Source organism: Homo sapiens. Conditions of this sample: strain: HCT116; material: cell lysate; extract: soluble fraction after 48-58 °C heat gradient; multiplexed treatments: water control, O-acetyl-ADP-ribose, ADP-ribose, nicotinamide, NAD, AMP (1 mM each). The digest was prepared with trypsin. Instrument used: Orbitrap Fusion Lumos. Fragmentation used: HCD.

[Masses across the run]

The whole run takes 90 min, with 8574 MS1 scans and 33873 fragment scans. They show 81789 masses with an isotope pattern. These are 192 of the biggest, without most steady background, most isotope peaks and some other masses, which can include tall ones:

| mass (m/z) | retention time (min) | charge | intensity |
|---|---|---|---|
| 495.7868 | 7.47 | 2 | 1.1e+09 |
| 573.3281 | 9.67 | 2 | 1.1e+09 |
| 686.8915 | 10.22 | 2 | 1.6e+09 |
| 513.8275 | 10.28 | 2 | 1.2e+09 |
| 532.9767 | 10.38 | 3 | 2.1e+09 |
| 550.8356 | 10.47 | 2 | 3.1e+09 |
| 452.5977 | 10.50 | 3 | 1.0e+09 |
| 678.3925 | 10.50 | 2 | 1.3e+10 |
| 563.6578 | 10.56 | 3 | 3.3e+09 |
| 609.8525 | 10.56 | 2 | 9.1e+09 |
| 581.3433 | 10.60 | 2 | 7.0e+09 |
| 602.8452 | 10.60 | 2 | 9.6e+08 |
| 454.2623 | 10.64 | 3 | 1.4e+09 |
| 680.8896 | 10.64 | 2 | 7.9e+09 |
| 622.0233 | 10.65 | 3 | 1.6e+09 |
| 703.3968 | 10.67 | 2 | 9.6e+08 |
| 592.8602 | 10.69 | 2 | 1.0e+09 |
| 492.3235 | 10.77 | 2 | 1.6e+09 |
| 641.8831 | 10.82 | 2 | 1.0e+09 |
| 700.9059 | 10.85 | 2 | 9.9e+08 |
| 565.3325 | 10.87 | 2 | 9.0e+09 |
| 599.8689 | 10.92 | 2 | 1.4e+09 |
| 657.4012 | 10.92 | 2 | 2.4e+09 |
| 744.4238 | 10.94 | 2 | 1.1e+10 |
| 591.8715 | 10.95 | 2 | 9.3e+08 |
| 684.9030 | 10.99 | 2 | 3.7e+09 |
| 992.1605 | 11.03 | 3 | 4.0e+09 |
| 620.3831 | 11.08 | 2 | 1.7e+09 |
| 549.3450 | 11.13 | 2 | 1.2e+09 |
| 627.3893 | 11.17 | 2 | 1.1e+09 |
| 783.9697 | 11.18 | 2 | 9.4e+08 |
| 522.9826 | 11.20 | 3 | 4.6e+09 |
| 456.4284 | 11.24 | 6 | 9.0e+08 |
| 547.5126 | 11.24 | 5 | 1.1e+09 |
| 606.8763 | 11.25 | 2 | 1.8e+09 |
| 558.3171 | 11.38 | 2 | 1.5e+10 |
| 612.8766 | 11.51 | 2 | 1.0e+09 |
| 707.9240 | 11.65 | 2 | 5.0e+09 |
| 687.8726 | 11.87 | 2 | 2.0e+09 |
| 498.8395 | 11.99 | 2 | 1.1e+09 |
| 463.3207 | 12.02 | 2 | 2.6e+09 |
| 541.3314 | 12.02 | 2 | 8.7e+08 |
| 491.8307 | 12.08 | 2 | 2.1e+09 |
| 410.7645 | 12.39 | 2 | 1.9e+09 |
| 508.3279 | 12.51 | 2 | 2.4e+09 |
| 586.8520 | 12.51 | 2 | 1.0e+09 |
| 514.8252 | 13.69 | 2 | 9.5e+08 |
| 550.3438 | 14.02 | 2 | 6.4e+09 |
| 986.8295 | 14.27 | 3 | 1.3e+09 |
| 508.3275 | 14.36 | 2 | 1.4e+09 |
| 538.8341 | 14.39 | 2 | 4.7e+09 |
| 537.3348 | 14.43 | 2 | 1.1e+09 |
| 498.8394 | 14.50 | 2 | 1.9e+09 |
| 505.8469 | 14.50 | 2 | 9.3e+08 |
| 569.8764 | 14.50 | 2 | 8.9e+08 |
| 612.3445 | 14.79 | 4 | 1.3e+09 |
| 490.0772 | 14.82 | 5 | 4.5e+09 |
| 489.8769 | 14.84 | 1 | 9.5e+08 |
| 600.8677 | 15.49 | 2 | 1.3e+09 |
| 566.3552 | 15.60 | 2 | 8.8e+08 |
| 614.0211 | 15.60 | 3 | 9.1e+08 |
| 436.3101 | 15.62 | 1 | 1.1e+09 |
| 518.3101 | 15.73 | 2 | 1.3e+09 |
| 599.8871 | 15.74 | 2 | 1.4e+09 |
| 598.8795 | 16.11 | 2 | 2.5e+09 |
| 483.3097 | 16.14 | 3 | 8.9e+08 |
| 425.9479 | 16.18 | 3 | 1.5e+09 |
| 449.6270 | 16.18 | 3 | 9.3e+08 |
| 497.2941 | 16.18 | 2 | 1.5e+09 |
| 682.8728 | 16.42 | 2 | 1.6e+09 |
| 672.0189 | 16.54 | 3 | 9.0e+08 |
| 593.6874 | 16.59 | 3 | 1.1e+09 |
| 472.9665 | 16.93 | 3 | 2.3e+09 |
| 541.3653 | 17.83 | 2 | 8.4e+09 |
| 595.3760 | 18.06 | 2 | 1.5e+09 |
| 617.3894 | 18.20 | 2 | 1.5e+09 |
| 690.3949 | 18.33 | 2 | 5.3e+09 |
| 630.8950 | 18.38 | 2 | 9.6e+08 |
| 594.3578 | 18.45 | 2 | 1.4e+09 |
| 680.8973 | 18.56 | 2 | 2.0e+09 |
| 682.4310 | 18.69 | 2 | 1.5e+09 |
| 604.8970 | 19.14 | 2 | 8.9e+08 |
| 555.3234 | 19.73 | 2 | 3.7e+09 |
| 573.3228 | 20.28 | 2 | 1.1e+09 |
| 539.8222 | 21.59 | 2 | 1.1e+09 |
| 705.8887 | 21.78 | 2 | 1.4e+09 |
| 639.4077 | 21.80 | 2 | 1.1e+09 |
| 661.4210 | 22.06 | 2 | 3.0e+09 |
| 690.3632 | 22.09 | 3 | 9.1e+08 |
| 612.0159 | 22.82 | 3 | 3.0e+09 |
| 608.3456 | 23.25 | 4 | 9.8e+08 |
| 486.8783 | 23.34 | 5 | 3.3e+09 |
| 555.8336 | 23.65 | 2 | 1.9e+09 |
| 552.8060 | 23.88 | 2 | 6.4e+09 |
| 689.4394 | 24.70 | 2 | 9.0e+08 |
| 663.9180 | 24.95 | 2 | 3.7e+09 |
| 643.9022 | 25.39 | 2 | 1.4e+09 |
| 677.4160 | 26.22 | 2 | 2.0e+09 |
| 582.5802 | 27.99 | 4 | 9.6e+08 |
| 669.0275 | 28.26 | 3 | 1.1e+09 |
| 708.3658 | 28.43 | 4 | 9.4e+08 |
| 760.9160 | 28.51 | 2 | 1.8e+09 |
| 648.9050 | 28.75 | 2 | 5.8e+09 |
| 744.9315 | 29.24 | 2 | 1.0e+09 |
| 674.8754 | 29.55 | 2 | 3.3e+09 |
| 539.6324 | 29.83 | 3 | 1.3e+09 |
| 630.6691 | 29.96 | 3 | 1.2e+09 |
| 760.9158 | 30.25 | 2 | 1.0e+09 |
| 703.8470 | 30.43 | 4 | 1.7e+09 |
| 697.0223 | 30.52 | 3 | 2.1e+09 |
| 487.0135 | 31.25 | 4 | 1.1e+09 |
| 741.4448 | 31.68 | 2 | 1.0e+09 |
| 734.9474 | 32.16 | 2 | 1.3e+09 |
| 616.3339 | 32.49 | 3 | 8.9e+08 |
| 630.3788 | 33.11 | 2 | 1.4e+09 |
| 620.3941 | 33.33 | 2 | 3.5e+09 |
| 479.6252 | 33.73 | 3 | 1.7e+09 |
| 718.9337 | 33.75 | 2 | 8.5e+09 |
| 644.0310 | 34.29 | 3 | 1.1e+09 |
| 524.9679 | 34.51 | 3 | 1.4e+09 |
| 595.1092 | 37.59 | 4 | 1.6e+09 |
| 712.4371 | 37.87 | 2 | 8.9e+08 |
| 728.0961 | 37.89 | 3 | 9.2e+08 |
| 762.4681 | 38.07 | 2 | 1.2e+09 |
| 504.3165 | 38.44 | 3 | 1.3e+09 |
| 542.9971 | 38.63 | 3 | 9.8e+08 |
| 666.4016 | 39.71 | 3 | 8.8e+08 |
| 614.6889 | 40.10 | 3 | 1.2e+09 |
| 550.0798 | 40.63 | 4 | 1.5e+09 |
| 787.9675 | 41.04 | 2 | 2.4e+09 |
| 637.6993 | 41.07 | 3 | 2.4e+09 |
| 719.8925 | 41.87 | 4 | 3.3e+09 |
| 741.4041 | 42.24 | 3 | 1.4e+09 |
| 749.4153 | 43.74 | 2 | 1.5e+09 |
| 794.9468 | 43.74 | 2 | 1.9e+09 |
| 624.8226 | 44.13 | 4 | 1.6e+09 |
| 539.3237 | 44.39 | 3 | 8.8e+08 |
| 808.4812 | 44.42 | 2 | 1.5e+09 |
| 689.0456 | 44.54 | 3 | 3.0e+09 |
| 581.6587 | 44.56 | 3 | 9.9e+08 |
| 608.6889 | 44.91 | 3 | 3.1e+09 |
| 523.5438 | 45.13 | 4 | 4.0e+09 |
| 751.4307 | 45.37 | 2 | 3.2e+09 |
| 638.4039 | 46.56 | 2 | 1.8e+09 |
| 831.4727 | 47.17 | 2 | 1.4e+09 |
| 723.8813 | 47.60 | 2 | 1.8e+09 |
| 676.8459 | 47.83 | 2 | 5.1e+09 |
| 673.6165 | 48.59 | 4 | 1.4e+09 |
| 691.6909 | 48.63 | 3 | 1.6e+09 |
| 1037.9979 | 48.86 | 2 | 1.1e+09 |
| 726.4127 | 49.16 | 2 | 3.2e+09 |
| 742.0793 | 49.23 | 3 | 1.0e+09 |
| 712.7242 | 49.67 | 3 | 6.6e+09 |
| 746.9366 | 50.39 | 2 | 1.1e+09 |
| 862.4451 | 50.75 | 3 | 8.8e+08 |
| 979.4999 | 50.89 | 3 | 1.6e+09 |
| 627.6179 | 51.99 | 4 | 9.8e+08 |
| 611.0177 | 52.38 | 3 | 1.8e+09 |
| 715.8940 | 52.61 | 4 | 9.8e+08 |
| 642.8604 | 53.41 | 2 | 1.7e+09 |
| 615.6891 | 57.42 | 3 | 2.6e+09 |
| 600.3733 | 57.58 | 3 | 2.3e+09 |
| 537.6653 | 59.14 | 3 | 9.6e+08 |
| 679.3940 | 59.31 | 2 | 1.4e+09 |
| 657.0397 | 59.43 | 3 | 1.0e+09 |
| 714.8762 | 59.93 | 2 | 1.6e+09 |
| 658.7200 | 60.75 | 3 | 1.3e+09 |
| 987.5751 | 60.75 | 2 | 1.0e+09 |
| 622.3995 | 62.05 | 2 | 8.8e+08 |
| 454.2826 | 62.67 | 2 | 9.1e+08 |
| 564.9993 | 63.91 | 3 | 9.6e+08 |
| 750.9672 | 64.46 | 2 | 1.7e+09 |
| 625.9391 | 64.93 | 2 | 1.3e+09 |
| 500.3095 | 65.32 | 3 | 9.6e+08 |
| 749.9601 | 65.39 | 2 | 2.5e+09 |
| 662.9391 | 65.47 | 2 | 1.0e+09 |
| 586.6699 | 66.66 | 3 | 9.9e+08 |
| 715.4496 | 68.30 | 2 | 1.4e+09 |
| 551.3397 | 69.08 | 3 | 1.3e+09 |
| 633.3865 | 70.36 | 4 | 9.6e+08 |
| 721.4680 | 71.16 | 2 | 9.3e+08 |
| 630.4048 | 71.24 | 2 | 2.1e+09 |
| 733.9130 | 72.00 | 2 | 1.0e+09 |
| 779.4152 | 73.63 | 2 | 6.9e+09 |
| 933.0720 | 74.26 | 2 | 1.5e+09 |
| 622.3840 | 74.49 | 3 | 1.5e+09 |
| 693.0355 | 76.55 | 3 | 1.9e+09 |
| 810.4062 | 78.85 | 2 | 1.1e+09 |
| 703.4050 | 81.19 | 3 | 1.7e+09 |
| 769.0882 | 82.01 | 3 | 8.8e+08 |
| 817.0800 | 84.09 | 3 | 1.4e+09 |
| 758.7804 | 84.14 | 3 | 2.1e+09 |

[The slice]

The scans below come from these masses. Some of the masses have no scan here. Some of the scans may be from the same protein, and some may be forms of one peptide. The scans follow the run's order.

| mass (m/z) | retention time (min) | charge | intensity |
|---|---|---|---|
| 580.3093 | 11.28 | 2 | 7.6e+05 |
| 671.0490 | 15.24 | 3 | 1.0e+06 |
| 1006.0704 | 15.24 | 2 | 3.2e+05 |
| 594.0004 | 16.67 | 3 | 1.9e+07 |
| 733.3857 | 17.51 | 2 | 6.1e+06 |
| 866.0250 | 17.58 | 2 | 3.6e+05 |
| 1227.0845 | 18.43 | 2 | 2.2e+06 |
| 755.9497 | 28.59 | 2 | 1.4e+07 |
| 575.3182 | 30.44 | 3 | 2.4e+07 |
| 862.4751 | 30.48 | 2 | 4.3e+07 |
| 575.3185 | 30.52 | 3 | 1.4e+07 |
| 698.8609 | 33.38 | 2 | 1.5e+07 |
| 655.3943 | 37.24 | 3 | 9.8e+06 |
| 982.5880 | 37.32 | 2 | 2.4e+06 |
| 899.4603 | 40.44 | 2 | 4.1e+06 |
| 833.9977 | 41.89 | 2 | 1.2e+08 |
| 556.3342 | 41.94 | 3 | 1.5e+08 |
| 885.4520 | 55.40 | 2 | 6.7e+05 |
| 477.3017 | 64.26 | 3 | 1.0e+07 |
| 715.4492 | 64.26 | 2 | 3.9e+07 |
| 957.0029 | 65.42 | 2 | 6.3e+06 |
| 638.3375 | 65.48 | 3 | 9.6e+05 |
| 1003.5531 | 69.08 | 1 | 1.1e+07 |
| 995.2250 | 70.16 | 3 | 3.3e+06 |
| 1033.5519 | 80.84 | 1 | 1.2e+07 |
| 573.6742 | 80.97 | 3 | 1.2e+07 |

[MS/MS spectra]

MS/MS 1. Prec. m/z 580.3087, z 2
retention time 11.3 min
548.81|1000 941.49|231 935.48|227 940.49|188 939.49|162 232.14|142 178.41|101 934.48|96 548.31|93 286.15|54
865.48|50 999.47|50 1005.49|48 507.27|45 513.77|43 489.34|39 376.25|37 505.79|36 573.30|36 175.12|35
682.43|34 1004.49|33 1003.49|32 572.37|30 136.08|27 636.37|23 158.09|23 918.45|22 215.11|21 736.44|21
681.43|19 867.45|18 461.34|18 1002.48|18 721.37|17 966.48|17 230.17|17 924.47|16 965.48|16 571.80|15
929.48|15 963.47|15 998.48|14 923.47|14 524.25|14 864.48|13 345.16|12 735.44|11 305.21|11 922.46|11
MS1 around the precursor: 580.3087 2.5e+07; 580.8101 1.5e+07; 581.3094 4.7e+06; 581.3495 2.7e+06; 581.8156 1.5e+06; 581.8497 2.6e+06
What each peak is:
y1 +R 175.12
y2 +G 232.14
y4 +YE 524.25
b1 +[TMTpro]-A 376.25
b2 +L 489.34
b3 +M[Oxidation] 636.37
y1-NH3 158.09
y2-NH3 215.11
b3-CH4SO 572.37
b4-CH4SO 735.44
b5-CH4SO 864.48
a2 461.34
precursor-CH4SO 2+ 548.31
imm Y 136.08
tag ion 305.21
Sequence: [TMTpro]-ALM[Oxidation]YEGR (0.70)

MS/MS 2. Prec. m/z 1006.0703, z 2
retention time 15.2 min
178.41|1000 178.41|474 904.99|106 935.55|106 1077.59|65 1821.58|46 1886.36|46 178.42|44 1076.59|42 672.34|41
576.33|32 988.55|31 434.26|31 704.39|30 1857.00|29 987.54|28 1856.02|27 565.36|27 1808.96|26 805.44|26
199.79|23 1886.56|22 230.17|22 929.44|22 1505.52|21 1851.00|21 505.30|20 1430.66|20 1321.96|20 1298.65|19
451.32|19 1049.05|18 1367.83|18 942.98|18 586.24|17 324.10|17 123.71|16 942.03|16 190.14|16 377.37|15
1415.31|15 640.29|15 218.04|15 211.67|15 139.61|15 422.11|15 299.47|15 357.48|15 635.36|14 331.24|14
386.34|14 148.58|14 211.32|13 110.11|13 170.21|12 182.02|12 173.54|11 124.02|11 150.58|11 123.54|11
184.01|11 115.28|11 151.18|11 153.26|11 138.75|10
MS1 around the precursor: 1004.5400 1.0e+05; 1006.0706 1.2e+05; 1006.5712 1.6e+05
What each peak is:
y1 +K[TMTpro] 451.32
y2 +N 565.36
y6 935.55
b1 +[TMTpro]-E 434.26
b2 +A 505.30
b3 +A 576.33
b4 +Q 704.39
b5 +T 805.44
b8 +TVA 1076.59
b7-H2O 987.54
b7-H2O isotope 988.55
Sequence: [TMTpro]-EAAQTTVAPTTANK[TMTpro] (0.90)

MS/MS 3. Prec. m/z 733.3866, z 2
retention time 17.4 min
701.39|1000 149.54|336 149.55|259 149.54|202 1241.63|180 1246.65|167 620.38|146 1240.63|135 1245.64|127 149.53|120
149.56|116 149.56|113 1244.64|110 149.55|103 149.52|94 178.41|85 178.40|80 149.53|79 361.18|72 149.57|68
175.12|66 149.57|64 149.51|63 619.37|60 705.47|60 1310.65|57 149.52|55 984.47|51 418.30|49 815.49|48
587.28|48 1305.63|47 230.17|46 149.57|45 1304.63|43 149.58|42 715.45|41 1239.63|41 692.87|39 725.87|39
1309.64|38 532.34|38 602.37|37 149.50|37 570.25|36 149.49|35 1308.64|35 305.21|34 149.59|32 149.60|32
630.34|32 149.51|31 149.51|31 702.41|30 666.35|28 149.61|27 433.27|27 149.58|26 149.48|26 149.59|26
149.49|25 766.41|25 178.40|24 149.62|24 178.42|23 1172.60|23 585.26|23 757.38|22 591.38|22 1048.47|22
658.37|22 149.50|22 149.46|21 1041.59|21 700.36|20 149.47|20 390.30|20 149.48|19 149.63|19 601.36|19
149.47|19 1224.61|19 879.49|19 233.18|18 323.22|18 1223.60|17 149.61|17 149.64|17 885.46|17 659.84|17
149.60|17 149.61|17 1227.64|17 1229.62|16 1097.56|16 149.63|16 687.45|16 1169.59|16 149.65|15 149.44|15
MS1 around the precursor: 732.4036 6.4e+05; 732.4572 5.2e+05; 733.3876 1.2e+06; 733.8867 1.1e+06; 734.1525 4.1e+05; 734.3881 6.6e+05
What each peak is:
y1 +R 175.12
y3 +GE 361.18
y5 +PE 587.28
y6 +L 700.36
y9 +NSM[Oxidation] 1048.47
b1 +[TMTpro]-L 418.30
b2 +N 532.34
b3 +S 619.37
b4 +M[Oxidation] 766.41
b5 +L 879.49
y5-NH3 570.25
y9-CH4SO 984.47
b3-H2O 601.36
b4-CH4SO 702.41
b5-CH4SO 815.49
b7-CH4SO 1041.59
a1 390.30
a3 591.38
precursor-CH4SO 2+ 701.39
tag ion 305.21
Sequence: [TMTpro]-LNSM[Oxidation]LPEGER (0.90)

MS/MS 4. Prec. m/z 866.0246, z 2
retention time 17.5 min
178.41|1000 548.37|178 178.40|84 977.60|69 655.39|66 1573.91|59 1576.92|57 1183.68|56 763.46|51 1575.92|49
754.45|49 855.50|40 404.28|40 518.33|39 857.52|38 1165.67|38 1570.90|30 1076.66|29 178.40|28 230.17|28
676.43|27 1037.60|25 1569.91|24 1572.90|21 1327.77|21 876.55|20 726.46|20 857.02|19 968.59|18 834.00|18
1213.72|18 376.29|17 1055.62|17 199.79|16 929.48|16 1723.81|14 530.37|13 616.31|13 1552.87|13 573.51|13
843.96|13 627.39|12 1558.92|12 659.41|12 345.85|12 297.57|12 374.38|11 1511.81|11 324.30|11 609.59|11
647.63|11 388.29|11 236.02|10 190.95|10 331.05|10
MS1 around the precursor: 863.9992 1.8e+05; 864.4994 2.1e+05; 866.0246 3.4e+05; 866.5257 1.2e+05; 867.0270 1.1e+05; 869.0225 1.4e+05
What each peak is:
y2 +PK[TMTpro] 548.37
y3 +Q 676.43
y4 +S 763.46
y5 +L 876.55
y6 +T 977.60
y7 +V 1076.66
y8 +H 1213.72
y9 +N 1327.77
b1 +[TMTpro]-V 404.28
b2 +N 518.33
b3 +H 655.39
b4 +V 754.45
b5 +T 855.50
b6 +L 968.59
b7 +S 1055.62
b8 +Q 1183.68
y2-H2O 530.37
y3-NH3 659.41
b7-H2O 1037.60
b8-H2O 1165.67
a1 376.29
a3 627.39
a4 726.46
precursor-H2O 2+ 857.02
precursor-NH3 2+ 857.52
Sequence: [TMTpro]-VNHVTLSQPK[TMTpro] (0.99)

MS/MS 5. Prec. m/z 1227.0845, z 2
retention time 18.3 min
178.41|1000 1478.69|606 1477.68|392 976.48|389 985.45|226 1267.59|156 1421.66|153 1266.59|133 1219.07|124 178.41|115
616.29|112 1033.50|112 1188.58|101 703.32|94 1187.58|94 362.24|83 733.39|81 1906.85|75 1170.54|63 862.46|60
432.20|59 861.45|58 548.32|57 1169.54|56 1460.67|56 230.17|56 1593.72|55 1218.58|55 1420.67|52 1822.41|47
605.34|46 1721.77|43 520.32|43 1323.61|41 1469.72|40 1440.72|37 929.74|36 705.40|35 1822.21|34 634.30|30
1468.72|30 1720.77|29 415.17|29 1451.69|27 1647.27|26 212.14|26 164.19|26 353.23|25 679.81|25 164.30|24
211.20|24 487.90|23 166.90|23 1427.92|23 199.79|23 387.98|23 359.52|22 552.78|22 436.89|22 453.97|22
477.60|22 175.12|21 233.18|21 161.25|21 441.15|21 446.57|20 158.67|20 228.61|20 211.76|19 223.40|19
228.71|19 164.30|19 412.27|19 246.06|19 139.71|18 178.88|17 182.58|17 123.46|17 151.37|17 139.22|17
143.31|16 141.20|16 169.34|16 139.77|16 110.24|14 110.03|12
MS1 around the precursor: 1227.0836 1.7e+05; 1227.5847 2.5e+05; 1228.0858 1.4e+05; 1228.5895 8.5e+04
What each peak is:
y1 +R 175.12
y3 +PC[Carbamidomethyl] 432.20
y5 +PS 616.29
y6 +S 703.32
y9 +PGQ 985.45
y11 +PS 1169.54
y12 +P 1266.59
y13 +G 1323.61
y14 +P 1420.67
y15 +G 1477.68
y17 +QD 1720.77
b1 +[TMTpro]-G 362.24
b2 +W 548.32
b3 +G 605.34
b4 +Q 733.39
b5 +Q 861.45
b6 +D 976.48
b7 +G 1033.50
b9 +PG 1187.58
b12 +PPS 1468.72
y3-NH3 415.17
y15-NH3 1460.67
b9-NH3 1170.54
b10-NH3 1267.59
b12-NH3 1451.69
a2 520.32
a4 705.40
a12 1440.72
precursor-NH3 2+ 1218.58
b5 isotope 862.46
b9 isotope 1188.58
precursor-NH3 2+ isotope 1219.07
b12 isotope 1469.72
y15 isotope 1478.69
y17 isotope 1721.77
Sequence: [TMTpro]-GWGQQDGPGPPSPGQSPSPC[Carbamidomethyl]R (0.99)

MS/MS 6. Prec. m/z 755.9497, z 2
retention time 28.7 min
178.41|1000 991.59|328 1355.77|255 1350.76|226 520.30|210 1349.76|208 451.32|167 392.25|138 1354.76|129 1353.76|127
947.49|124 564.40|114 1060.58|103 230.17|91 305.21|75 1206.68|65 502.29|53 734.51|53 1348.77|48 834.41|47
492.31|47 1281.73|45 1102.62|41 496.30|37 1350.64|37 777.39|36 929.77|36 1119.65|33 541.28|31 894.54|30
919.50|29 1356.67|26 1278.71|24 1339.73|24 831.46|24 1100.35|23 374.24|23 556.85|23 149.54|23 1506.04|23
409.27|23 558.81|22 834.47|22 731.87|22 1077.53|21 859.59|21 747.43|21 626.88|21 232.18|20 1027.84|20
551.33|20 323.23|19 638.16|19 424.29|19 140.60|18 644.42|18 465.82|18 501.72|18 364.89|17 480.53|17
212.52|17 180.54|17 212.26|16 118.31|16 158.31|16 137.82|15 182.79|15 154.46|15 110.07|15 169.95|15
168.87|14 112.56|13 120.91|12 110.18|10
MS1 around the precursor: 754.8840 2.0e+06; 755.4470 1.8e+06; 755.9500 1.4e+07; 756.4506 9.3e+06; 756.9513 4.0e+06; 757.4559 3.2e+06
What each peak is:
y1 +K[TMTpro] 451.32
y2 +L 564.40
y4 +GL 734.51
y5 +C[Carbamidomethyl] 894.54
y6 +P 991.59
y6 2+ 496.30
y7 +Q 1119.65
b1 +[TMTpro]-S 392.25
b2 +Q 520.30
b4 +PC[Carbamidomethyl] 777.39
b5 +G 834.41
b6 +L 947.49
b7 +L 1060.58
y7-NH3 1102.62
b2-H2O 502.29
a2 492.31
a6 919.50
precursor-NH3 2+ 747.43
internal PC[Carbamidomethyl]GLL 541.28
tag ion 305.21
Sequence: [TMTpro]-SQPC[Carbamidomethyl]GLLK[TMTpro] (0.99)

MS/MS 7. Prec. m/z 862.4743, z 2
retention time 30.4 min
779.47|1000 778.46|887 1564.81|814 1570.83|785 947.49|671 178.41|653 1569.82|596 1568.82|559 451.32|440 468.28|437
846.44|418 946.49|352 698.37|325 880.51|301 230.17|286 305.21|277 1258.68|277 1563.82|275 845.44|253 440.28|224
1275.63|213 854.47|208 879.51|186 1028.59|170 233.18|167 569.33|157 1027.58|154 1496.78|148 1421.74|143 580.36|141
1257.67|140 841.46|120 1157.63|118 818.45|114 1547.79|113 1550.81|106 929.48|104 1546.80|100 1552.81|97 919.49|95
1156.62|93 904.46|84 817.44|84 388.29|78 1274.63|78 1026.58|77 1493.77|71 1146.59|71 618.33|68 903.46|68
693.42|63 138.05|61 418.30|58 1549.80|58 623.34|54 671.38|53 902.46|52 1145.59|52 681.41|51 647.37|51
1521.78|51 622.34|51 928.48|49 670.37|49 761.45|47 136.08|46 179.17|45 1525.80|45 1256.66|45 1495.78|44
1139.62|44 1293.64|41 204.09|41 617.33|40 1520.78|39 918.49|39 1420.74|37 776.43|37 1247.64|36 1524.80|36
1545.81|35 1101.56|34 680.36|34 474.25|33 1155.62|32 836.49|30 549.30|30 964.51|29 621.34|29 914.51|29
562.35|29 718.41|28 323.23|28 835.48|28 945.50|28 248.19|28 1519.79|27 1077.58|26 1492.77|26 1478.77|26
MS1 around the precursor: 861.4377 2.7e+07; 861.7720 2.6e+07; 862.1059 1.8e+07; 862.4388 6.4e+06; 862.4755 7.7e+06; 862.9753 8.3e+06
What each peak is:
y1 +K[TMTpro] 451.32
y2 +E 580.36
y3 +T 681.41
y4 +P 778.46
y5 +T 879.51
y6 +F 1026.58
y7 +E 1155.62
y8 +T 1256.66
b1 +[TMTpro]-Y 468.28
b2 +T 569.33
b3 +E 698.37
b4 +F 845.44
b5 +T 946.49
y2-H2O 562.35
b3-H2O 680.36
b5-H2O 928.48
a1 440.28
a3 670.37
a4 817.44
a5 918.49
imm Y 136.08
tag ion 305.21
Sequence: [TMTpro]-YTEFTPTEK[TMTpro] (0.99)

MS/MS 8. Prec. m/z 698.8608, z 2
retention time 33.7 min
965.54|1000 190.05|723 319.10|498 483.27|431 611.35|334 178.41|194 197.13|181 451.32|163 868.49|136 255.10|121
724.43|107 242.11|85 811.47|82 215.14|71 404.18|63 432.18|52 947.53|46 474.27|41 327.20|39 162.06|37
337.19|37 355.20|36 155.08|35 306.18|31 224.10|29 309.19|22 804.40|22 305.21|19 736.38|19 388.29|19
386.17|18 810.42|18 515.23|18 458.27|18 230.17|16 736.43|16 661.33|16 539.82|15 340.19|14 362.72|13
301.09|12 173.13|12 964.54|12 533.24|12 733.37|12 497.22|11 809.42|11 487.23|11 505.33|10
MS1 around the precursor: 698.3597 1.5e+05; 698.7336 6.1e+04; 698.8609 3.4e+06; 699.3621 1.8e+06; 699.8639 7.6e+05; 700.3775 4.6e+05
What each peak is:
y1 +K[TMTpro] 451.32
y2 +C[Carbamidomethyl] 611.35
y3 +L 724.43
y4 +S 811.47
y5 +G 868.49
y6 +P 965.54
y6 2+ 483.27
y7 2+ +I 539.82
b1 +[Acetyl]-M[Oxidation] 190.05
b2 +E 319.10
b3 +I 432.18
y6-H2O 947.53
y6-H2O 2+ 474.27
b2-CH4SO 255.10
b2-H2O 301.09
a1 162.06
a3 404.18
internal PG 155.08
internal PGS-H2O 224.10
internal PGS 242.11
internal EIP 340.19
internal IPGS 355.20
internal PGSLC[Carbamidomethyl] 515.23
tag ion 305.21
Sequence: [Acetyl]-M[Oxidation]EIPGSLC[Carbamidomethyl]K[TMTpro] (0.99)

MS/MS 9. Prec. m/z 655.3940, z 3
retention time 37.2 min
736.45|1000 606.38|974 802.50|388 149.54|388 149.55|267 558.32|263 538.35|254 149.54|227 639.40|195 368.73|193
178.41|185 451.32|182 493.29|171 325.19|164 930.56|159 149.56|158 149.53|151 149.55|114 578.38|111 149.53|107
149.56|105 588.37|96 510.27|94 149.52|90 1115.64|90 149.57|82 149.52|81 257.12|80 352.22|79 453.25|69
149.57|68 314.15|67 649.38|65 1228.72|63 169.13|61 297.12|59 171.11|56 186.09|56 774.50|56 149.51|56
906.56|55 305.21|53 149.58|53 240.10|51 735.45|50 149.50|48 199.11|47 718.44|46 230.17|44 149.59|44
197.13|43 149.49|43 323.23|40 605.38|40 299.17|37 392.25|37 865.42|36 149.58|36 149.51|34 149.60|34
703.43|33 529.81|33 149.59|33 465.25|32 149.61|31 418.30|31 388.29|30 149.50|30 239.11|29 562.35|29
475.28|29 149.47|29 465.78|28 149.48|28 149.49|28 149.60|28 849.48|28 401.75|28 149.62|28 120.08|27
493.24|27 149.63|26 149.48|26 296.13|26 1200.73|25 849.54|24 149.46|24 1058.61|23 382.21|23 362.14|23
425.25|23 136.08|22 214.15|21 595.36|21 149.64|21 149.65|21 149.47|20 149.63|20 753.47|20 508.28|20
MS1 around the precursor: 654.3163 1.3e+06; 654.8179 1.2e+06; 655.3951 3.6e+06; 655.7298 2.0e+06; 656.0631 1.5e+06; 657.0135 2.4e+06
What each peak is:
y1 +K[TMTpro] 451.32
y2 +S 538.35
y3 +T 639.40
y4 +P 736.45
y4 2+ 368.73
y5 +L 849.54
y6 +G 906.56
b1 +[TMTpro]-S 392.25
b2 +T 493.29
b3 +I 606.38
b4 +P 703.43
b5 +V 802.50
b6 +Q 930.56
b7 +Q 1058.61
b8 +G 1115.64
b9 +L 1228.72
y4-H2O 718.44
b2-H2O 475.28
b3-H2O 588.37
a3 578.38
a5 774.50
a9 1200.73
precursor-H2O 3+ 649.38
internal PV-CO 169.13
internal GL 171.11
internal QG 186.09
internal PV 197.13
internal PT 199.11
internal QQ 257.12
internal QGL 299.17
internal QQG 314.15
internal PVQ 325.19
internal PVQQ 453.25
internal PVQQG 510.27
tag ion 305.21
Sequence: [TMTpro]-STIPVQQGLPTSK[TMTpro] (0.99)

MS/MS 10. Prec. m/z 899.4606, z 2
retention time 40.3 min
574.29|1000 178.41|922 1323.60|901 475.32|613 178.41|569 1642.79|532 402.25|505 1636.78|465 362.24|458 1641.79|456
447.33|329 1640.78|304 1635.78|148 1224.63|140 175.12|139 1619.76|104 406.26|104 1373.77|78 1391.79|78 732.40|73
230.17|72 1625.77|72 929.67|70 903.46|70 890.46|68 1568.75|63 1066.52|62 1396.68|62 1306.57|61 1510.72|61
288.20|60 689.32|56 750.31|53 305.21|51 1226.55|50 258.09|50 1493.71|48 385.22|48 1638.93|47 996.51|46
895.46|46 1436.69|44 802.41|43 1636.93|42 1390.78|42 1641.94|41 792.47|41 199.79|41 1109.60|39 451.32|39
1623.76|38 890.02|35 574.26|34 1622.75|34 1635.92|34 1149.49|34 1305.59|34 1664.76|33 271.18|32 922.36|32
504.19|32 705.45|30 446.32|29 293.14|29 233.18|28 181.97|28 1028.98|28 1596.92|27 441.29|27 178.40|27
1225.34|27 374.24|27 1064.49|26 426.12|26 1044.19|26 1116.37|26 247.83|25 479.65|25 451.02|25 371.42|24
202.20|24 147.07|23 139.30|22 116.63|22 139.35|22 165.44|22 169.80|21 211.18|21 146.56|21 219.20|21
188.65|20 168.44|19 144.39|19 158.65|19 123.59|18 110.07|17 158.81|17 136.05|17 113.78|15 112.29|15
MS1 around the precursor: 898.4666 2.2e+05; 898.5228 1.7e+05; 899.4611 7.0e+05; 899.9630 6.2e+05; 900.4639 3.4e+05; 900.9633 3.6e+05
What each peak is:
y1 +R 175.12
y2 +I 288.20
y3 +N 402.25
y5 +GD 574.29
y6 +D 689.32
y7 +L 802.41
y8 +T 903.46
y9 +Y 1066.52
y10 +C[Carbamidomethyl] 1226.55
y11 +P 1323.60
y12 +I 1436.69
b1 +[TMTpro]-G 362.24
b2 +I 475.32
b4 +PC[Carbamidomethyl] 732.40
b5 +Y 895.46
b6 +T 996.51
b7 +L 1109.60
b8 +D 1224.63
b10 +GD 1396.68
b11 +N 1510.72
y2-NH3 271.18
y3-NH3 385.22
y11-H2O 1305.59
y11-NH3 1306.57
a2 447.33
precursor-H2O 2+ 890.46
internal PC[Carbamidomethyl] 258.09
internal PC[Carbamidomethyl]YTLD 750.31
tag ion 305.21
Sequence: [TMTpro]-GIPC[Carbamidomethyl]YTLDGDNIR (0.99)

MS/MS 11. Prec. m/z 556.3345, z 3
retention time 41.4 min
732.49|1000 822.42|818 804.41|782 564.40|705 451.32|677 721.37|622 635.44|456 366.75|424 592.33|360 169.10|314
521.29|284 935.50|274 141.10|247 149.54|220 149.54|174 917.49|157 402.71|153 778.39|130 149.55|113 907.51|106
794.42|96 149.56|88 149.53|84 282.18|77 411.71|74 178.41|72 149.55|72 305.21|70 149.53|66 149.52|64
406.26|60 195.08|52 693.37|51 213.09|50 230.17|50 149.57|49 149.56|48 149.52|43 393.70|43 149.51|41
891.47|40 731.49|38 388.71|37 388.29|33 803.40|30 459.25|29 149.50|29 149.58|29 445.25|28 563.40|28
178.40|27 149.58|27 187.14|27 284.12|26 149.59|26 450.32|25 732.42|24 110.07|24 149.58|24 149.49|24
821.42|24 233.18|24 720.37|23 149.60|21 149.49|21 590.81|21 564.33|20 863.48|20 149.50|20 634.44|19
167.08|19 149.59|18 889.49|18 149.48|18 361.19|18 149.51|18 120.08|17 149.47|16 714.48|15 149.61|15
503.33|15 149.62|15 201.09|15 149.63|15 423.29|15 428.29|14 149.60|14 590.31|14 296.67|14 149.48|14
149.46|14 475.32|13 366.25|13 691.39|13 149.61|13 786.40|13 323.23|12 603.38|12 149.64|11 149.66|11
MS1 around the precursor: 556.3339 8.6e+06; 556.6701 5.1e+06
What each peak is:
y1 +K[TMTpro] 451.32
y2 +L 564.40
y3 +A 635.44
y4 +P 732.49
y4 2+ 366.75
y5 2+ +L 423.29
b1 +[TMTpro]-T 406.26
b2 +D 521.29
b3 +A 592.33
b4 +E 721.37
b5 +T 822.42
b6 +L 935.50
y4-H2O 714.48
b5-H2O 804.41
b6-H2O 917.49
a3 564.33
a4 693.37
a5 794.42
a6 907.51
internal PA-CO 141.10
internal PA 169.10
internal AE 201.09
internal LPA 282.18
tag ion 305.21
Sequence: [TMTpro]-TDAETLPALK[TMTpro] (0.99)

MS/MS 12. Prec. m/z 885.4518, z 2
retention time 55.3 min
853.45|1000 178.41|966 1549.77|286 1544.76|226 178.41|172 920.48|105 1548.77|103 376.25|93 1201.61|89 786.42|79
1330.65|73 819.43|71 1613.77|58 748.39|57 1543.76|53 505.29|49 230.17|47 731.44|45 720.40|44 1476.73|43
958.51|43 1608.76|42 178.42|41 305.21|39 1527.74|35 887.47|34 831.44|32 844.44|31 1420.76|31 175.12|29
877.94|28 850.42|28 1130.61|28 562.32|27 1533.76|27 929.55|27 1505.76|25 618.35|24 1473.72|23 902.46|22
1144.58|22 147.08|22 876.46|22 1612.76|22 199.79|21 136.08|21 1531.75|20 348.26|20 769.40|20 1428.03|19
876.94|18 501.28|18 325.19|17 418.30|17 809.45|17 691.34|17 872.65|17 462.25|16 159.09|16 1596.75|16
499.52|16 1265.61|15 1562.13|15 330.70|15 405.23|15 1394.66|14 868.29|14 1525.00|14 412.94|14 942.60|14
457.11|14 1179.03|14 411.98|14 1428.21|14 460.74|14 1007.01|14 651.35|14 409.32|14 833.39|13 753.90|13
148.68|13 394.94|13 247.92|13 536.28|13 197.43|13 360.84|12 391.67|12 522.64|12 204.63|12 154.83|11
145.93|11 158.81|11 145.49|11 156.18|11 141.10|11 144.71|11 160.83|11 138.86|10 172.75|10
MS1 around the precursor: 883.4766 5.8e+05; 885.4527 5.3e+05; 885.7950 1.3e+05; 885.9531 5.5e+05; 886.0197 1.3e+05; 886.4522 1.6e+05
What each peak is:
y1 +R 175.12
y7 850.42
y11 1265.61
y12 +E 1394.66
b1 +[TMTpro]-A 376.25
b2 +E 505.29
b3 +G 562.32
b4 +W 748.39
b5 +A 819.43
b6 +T 920.48
b8 +PL 1130.61
y3-CH4SO 405.23
y4-CH4SO 462.25
y7-CH4SO 786.42
y7-NH3 833.39
y8-CH4SO 887.47
y9-CH4SO 958.51
y10-CH4SO 1144.58
y11-CH4SO 1201.61
y12-CH4SO 1330.65
b6-H2O 902.46
a1 348.26
a4 720.40
precursor-CH4SO 2+ 853.45
precursor-NH3 2+ 876.94
imm W 159.09
tag ion 305.21
Sequence: [TMTpro]-AEGWATPLNGFM[Oxidation]R (0.90)

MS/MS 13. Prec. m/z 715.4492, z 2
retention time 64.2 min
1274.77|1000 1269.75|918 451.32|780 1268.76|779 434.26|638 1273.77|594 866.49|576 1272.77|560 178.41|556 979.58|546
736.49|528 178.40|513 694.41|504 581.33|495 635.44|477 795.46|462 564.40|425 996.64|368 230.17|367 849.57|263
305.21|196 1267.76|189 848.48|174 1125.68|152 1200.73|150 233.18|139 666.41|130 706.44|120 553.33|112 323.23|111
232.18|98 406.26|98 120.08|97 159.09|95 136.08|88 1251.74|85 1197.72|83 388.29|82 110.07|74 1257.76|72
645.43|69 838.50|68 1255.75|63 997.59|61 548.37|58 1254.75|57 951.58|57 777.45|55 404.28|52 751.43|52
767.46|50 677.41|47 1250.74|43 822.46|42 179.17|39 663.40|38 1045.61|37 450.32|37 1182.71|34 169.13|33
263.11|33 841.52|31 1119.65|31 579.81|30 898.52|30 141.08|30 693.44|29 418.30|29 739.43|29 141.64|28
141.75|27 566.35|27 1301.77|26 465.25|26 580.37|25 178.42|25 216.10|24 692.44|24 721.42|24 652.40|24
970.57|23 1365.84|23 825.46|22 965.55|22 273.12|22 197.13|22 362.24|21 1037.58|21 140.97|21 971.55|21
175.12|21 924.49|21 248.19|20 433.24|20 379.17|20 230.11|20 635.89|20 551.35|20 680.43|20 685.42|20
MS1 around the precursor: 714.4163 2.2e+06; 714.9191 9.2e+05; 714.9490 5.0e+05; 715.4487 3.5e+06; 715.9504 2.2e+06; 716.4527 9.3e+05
What each peak is:
y1 +K[TMTpro] 451.32
y2 +L 564.40
y3 +A 635.44
y4 +T 736.49
y5 +L 849.57
y6 +F 996.64
b1 +[TMTpro]-E 434.26
b2 +F 581.33
b3 +L 694.41
b4 +T 795.46
b5 +A 866.49
b6 +L 979.58
b4-H2O 777.45
b5-H2O 848.48
a1 406.26
a2 553.33
a3 666.41
a4 767.46
a5 838.50
a6 951.58
precursor-H2O 2+ 706.44
internal FLTA 433.24
imm F 120.08
tag ion 305.21
Sequence: [TMTpro]-EFLTALK[TMTpro] (0.99)

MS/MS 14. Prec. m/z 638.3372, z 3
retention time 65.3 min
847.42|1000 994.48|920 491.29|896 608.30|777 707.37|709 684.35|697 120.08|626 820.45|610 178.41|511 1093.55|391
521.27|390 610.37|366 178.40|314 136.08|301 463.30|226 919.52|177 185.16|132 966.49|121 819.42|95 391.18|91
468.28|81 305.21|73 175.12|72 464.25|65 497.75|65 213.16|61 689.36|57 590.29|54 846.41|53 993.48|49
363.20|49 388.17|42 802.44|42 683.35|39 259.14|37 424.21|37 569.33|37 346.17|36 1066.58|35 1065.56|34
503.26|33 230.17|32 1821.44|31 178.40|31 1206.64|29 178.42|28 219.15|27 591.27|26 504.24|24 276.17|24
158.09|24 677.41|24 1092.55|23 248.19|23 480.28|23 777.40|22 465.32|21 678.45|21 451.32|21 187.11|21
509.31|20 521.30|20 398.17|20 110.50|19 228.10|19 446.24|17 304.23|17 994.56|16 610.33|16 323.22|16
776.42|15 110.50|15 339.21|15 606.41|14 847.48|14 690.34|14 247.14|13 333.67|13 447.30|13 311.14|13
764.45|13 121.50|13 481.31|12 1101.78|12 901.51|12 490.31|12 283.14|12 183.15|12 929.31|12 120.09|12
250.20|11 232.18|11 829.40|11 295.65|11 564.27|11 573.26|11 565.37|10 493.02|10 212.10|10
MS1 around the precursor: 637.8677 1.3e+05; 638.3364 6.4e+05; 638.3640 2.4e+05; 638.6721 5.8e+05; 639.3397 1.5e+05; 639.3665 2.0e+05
What each peak is:
y1 +R 175.12
y2 +T 276.17
y3 +S 363.20
y4 +T 464.25
y5 +G 521.27
y6 +S 608.30
y7 +V 707.37
y8 +I 820.45
y9 +V 919.52
y10 +F 1066.58
b1 +[TMTpro]-Y 468.28
b2 +T 569.33
b3 +D 684.35
b4 +Y 847.42
b5 +F 994.48
b6 +V 1093.55
b7 +I 1206.64
y1-NH3 158.09
y2-NH3 259.14
y3-NH3 346.17
y4-H2O 446.24
y5-H2O 503.26
y5-NH3 504.24
y6-H2O 590.29
y6-NH3 591.27
y6-H2O 2+ 295.65
y7-H2O 689.36
y7-NH3 690.34
y8-H2O 802.44
y9-H2O 901.51
b4-H2O 829.40
a4 819.42
a5 966.49
a6 1065.56
internal VI-CO 185.16
internal VS 187.11
internal VI 213.16
internal FV-CO 219.15
internal FV 247.14
imm F 120.08
imm Y 136.08
tag ion 305.21
Sequence: [TMTpro]-YTDYFVIVSGTSTR (0.99)

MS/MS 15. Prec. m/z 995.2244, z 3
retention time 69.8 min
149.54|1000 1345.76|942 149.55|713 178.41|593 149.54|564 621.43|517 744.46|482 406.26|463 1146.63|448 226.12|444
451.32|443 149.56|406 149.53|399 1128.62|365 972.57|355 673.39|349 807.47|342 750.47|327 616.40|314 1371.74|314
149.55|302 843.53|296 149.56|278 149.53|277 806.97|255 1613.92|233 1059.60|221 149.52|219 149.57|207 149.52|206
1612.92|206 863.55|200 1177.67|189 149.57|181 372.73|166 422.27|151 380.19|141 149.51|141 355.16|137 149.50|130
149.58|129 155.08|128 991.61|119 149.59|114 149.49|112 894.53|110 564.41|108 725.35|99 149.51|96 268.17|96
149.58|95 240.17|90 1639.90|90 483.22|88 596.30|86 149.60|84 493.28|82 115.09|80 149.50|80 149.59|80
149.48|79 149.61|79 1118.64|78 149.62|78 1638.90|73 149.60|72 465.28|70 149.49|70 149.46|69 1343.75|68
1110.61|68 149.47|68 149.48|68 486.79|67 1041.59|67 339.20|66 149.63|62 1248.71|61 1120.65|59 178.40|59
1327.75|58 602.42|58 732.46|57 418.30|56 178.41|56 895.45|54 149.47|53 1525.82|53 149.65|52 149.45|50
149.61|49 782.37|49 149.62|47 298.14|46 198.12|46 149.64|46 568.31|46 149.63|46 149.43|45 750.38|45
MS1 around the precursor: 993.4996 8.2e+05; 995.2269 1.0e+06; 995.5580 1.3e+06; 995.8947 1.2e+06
What each peak is:
y1 +K[TMTpro] 451.32
y2 +L 564.41
y3 +G 621.43
y4 +E 750.47
y5 +L 863.55
y6 +Q 991.61
y7 +E 1120.65
y8 +G 1177.67
y9 +A 1248.71
y10 +P 1345.76
y10 2+ 673.39
y13 +PGL 1612.92
y13 2+ 806.97
b1 +[TMTpro]-T 406.26
b3 +PI 616.40
b4 +Q 744.46
b5 +V 843.53
b6 +E 972.57
b7 +S 1059.60
b8 +S 1146.63
b10 +PQ 1371.74
b12 +PG 1525.82
b13 +L 1638.90
y4-H2O 732.46
y10-H2O 1327.75
b7-H2O 1041.59
b8-H2O 1128.62
a8 1118.64
a10 1343.75
internal PG 155.08
internal PQ-CO 198.12
internal PQ 226.12
internal PGL 268.17
internal PIQ 339.20
internal PAGE 355.16
internal PQPG 380.19
internal PAGEQ 483.22
internal PQPGL 493.28
internal PAGEQL 596.30
y13 2+ isotope 807.47
y13 isotope 1613.92
b13 isotope 1639.90
Sequence: [TMTpro]-TPIQVESSPQPGLPAGEQLEGLK[TMTpro] (0.99)

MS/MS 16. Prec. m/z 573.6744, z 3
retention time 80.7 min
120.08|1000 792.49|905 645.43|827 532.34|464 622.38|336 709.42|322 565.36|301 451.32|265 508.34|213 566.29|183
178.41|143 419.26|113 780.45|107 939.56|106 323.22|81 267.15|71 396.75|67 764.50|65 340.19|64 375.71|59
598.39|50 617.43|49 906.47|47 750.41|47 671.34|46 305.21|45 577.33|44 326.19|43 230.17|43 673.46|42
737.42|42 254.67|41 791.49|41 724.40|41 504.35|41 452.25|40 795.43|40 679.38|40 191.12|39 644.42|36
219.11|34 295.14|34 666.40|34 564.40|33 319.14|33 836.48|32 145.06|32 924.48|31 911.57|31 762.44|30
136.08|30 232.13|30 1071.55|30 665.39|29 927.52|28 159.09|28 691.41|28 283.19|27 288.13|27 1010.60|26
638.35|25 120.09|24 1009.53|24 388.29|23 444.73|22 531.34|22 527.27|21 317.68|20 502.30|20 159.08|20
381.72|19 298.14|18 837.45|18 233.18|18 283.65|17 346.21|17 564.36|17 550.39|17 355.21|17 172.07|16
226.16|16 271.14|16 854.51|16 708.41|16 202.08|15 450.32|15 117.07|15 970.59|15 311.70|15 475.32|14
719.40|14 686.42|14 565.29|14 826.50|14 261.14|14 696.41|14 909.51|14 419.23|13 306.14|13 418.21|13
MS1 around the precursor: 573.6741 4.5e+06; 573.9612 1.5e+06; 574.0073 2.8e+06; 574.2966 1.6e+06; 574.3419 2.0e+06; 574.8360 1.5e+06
What each peak is:
y1 +K[TMTpro] 451.32
y1 2+ 226.16
y2 +G 508.34
y2 2+ 254.67
y3 +G 565.36
y3 2+ 283.19
y4 +G 622.38
y4 2+ 311.70
y5 +S 709.42
y5 2+ 355.21
y6 +A 780.45
y7 +F 927.52
b1 +[TMTpro]-N 419.26
b2 +L 532.34
b3 +L 645.43
b4 +F 792.49
b5 +F 939.56
b6 +A 1010.60
y5-H2O 691.41
y5-H2O 2+ 346.21
y6-H2O 762.44
y6-H2O 2+ 381.72
y7-H2O 909.51
a2 504.35
a3 617.43
a4 764.50
a5 911.57
internal SG-CO 117.07
internal SG 145.06
internal AS 159.08
internal GGG 172.07
internal FA-CO 191.12
internal SGG 202.08
internal FA 219.11
internal FF-CO 267.15
internal FAS-H2O 288.13
internal FF 295.14
internal FAS 306.14
imm F 120.08
tag ion 305.21
Sequence: [TMTpro]-NLLFFASGGGK[TMTpro] (0.99)

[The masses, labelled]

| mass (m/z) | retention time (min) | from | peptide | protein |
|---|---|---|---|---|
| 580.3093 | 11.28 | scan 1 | [TMTpro]-ALM[Oxidation]YEGR (uncertain) | PAPSS1, if the peptide is right |
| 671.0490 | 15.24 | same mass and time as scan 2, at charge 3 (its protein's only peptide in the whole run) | [TMTpro]-EAAQTTVAPTTANK[TMTpro] | QSOX1 (rests on one peptide) |
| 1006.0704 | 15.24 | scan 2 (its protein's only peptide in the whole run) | [TMTpro]-EAAQTTVAPTTANK[TMTpro] | QSOX1 (rests on one peptide) |
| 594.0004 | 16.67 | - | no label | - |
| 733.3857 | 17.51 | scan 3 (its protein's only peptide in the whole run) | [TMTpro]-LNSM[Oxidation]LPEGER | BORCS5 (rests on one peptide) |
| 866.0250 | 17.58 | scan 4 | [TMTpro]-VNHVTLSQPK[TMTpro] | B2M |
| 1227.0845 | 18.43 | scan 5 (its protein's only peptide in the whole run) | [TMTpro]-GWGQQDGPGPPSPGQSPSPC[Carbamidomethyl]R | CARMIL2 (rests on one peptide) |
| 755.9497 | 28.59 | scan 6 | [TMTpro]-SQPC[Carbamidomethyl]GLLK[TMTpro] | ZFYVE16 |
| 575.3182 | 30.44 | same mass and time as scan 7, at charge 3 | [TMTpro]-YTEFTPTEK[TMTpro] | B2M |
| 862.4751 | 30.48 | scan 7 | [TMTpro]-YTEFTPTEK[TMTpro] | B2M |
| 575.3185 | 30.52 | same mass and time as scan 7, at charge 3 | [TMTpro]-YTEFTPTEK[TMTpro] | B2M |
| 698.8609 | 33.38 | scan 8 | [Acetyl]-M[Oxidation]EIPGSLC[Carbamidomethyl]K[TMTpro] | PAPSS1 |
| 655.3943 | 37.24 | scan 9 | [TMTpro]-STIPVQQGLPTSK[TMTpro] | ZFYVE16 |
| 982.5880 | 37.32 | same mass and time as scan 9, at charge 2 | [TMTpro]-STIPVQQGLPTSK[TMTpro] | ZFYVE16 |
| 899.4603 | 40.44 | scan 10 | [TMTpro]-GIPC[Carbamidomethyl]YTLDGDNIR | PAPSS1 |
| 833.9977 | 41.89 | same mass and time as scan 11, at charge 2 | [TMTpro]-TDAETLPALK[TMTpro] | PAPSS1 |
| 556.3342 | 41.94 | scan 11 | [TMTpro]-TDAETLPALK[TMTpro] | PAPSS1 |
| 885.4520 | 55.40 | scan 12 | [TMTpro]-AEGWATPLNGFM[Oxidation]R | PAPSS1 |
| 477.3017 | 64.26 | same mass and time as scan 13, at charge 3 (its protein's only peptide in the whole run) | [TMTpro]-EFLTALK[TMTpro] | CRCP (rests on one peptide) |
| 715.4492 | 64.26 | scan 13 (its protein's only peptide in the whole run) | [TMTpro]-EFLTALK[TMTpro] | CRCP (rests on one peptide) |
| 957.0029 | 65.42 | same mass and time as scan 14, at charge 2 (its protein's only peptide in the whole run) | [TMTpro]-YTDYFVIVSGTSTR | MALSU1 (rests on one peptide) |
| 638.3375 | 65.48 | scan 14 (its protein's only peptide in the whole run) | [TMTpro]-YTDYFVIVSGTSTR | MALSU1 (rests on one peptide) |
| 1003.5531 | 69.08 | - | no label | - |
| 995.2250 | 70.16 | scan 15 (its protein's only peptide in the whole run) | [TMTpro]-TPIQVESSPQPGLPAGEQLEGLK[TMTpro] | CDCA3 (rests on one peptide) |
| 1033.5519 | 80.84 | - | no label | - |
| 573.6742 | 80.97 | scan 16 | [TMTpro]-NLLFFASGGGK[TMTpro] | NCLN |

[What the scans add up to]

- Scans 4 and 7: 2 peptides of Beta-2-microglobulin (B2M, P61769). These scans cover residues 87-95 and 102-111 of its 119 residues.
- Scans 6 and 9: 2 peptides of Zinc finger FYVE domain-containing protein 16 (ZFYVE16, Q7Z3T8). These scans cover residues 266-273 and 615-627 of its 1539 residues.
- Scans 8, 10, 11 and 12: 4 peptides of Bifunctional 3'-phosphoadenosine 5'-phosphosulfate synthase 1 (PAPSS1, O43252). These scans cover residues 1-9, 80-92, 249-258 and 271-283 of its 624 residues. Scan 1 may belong here too.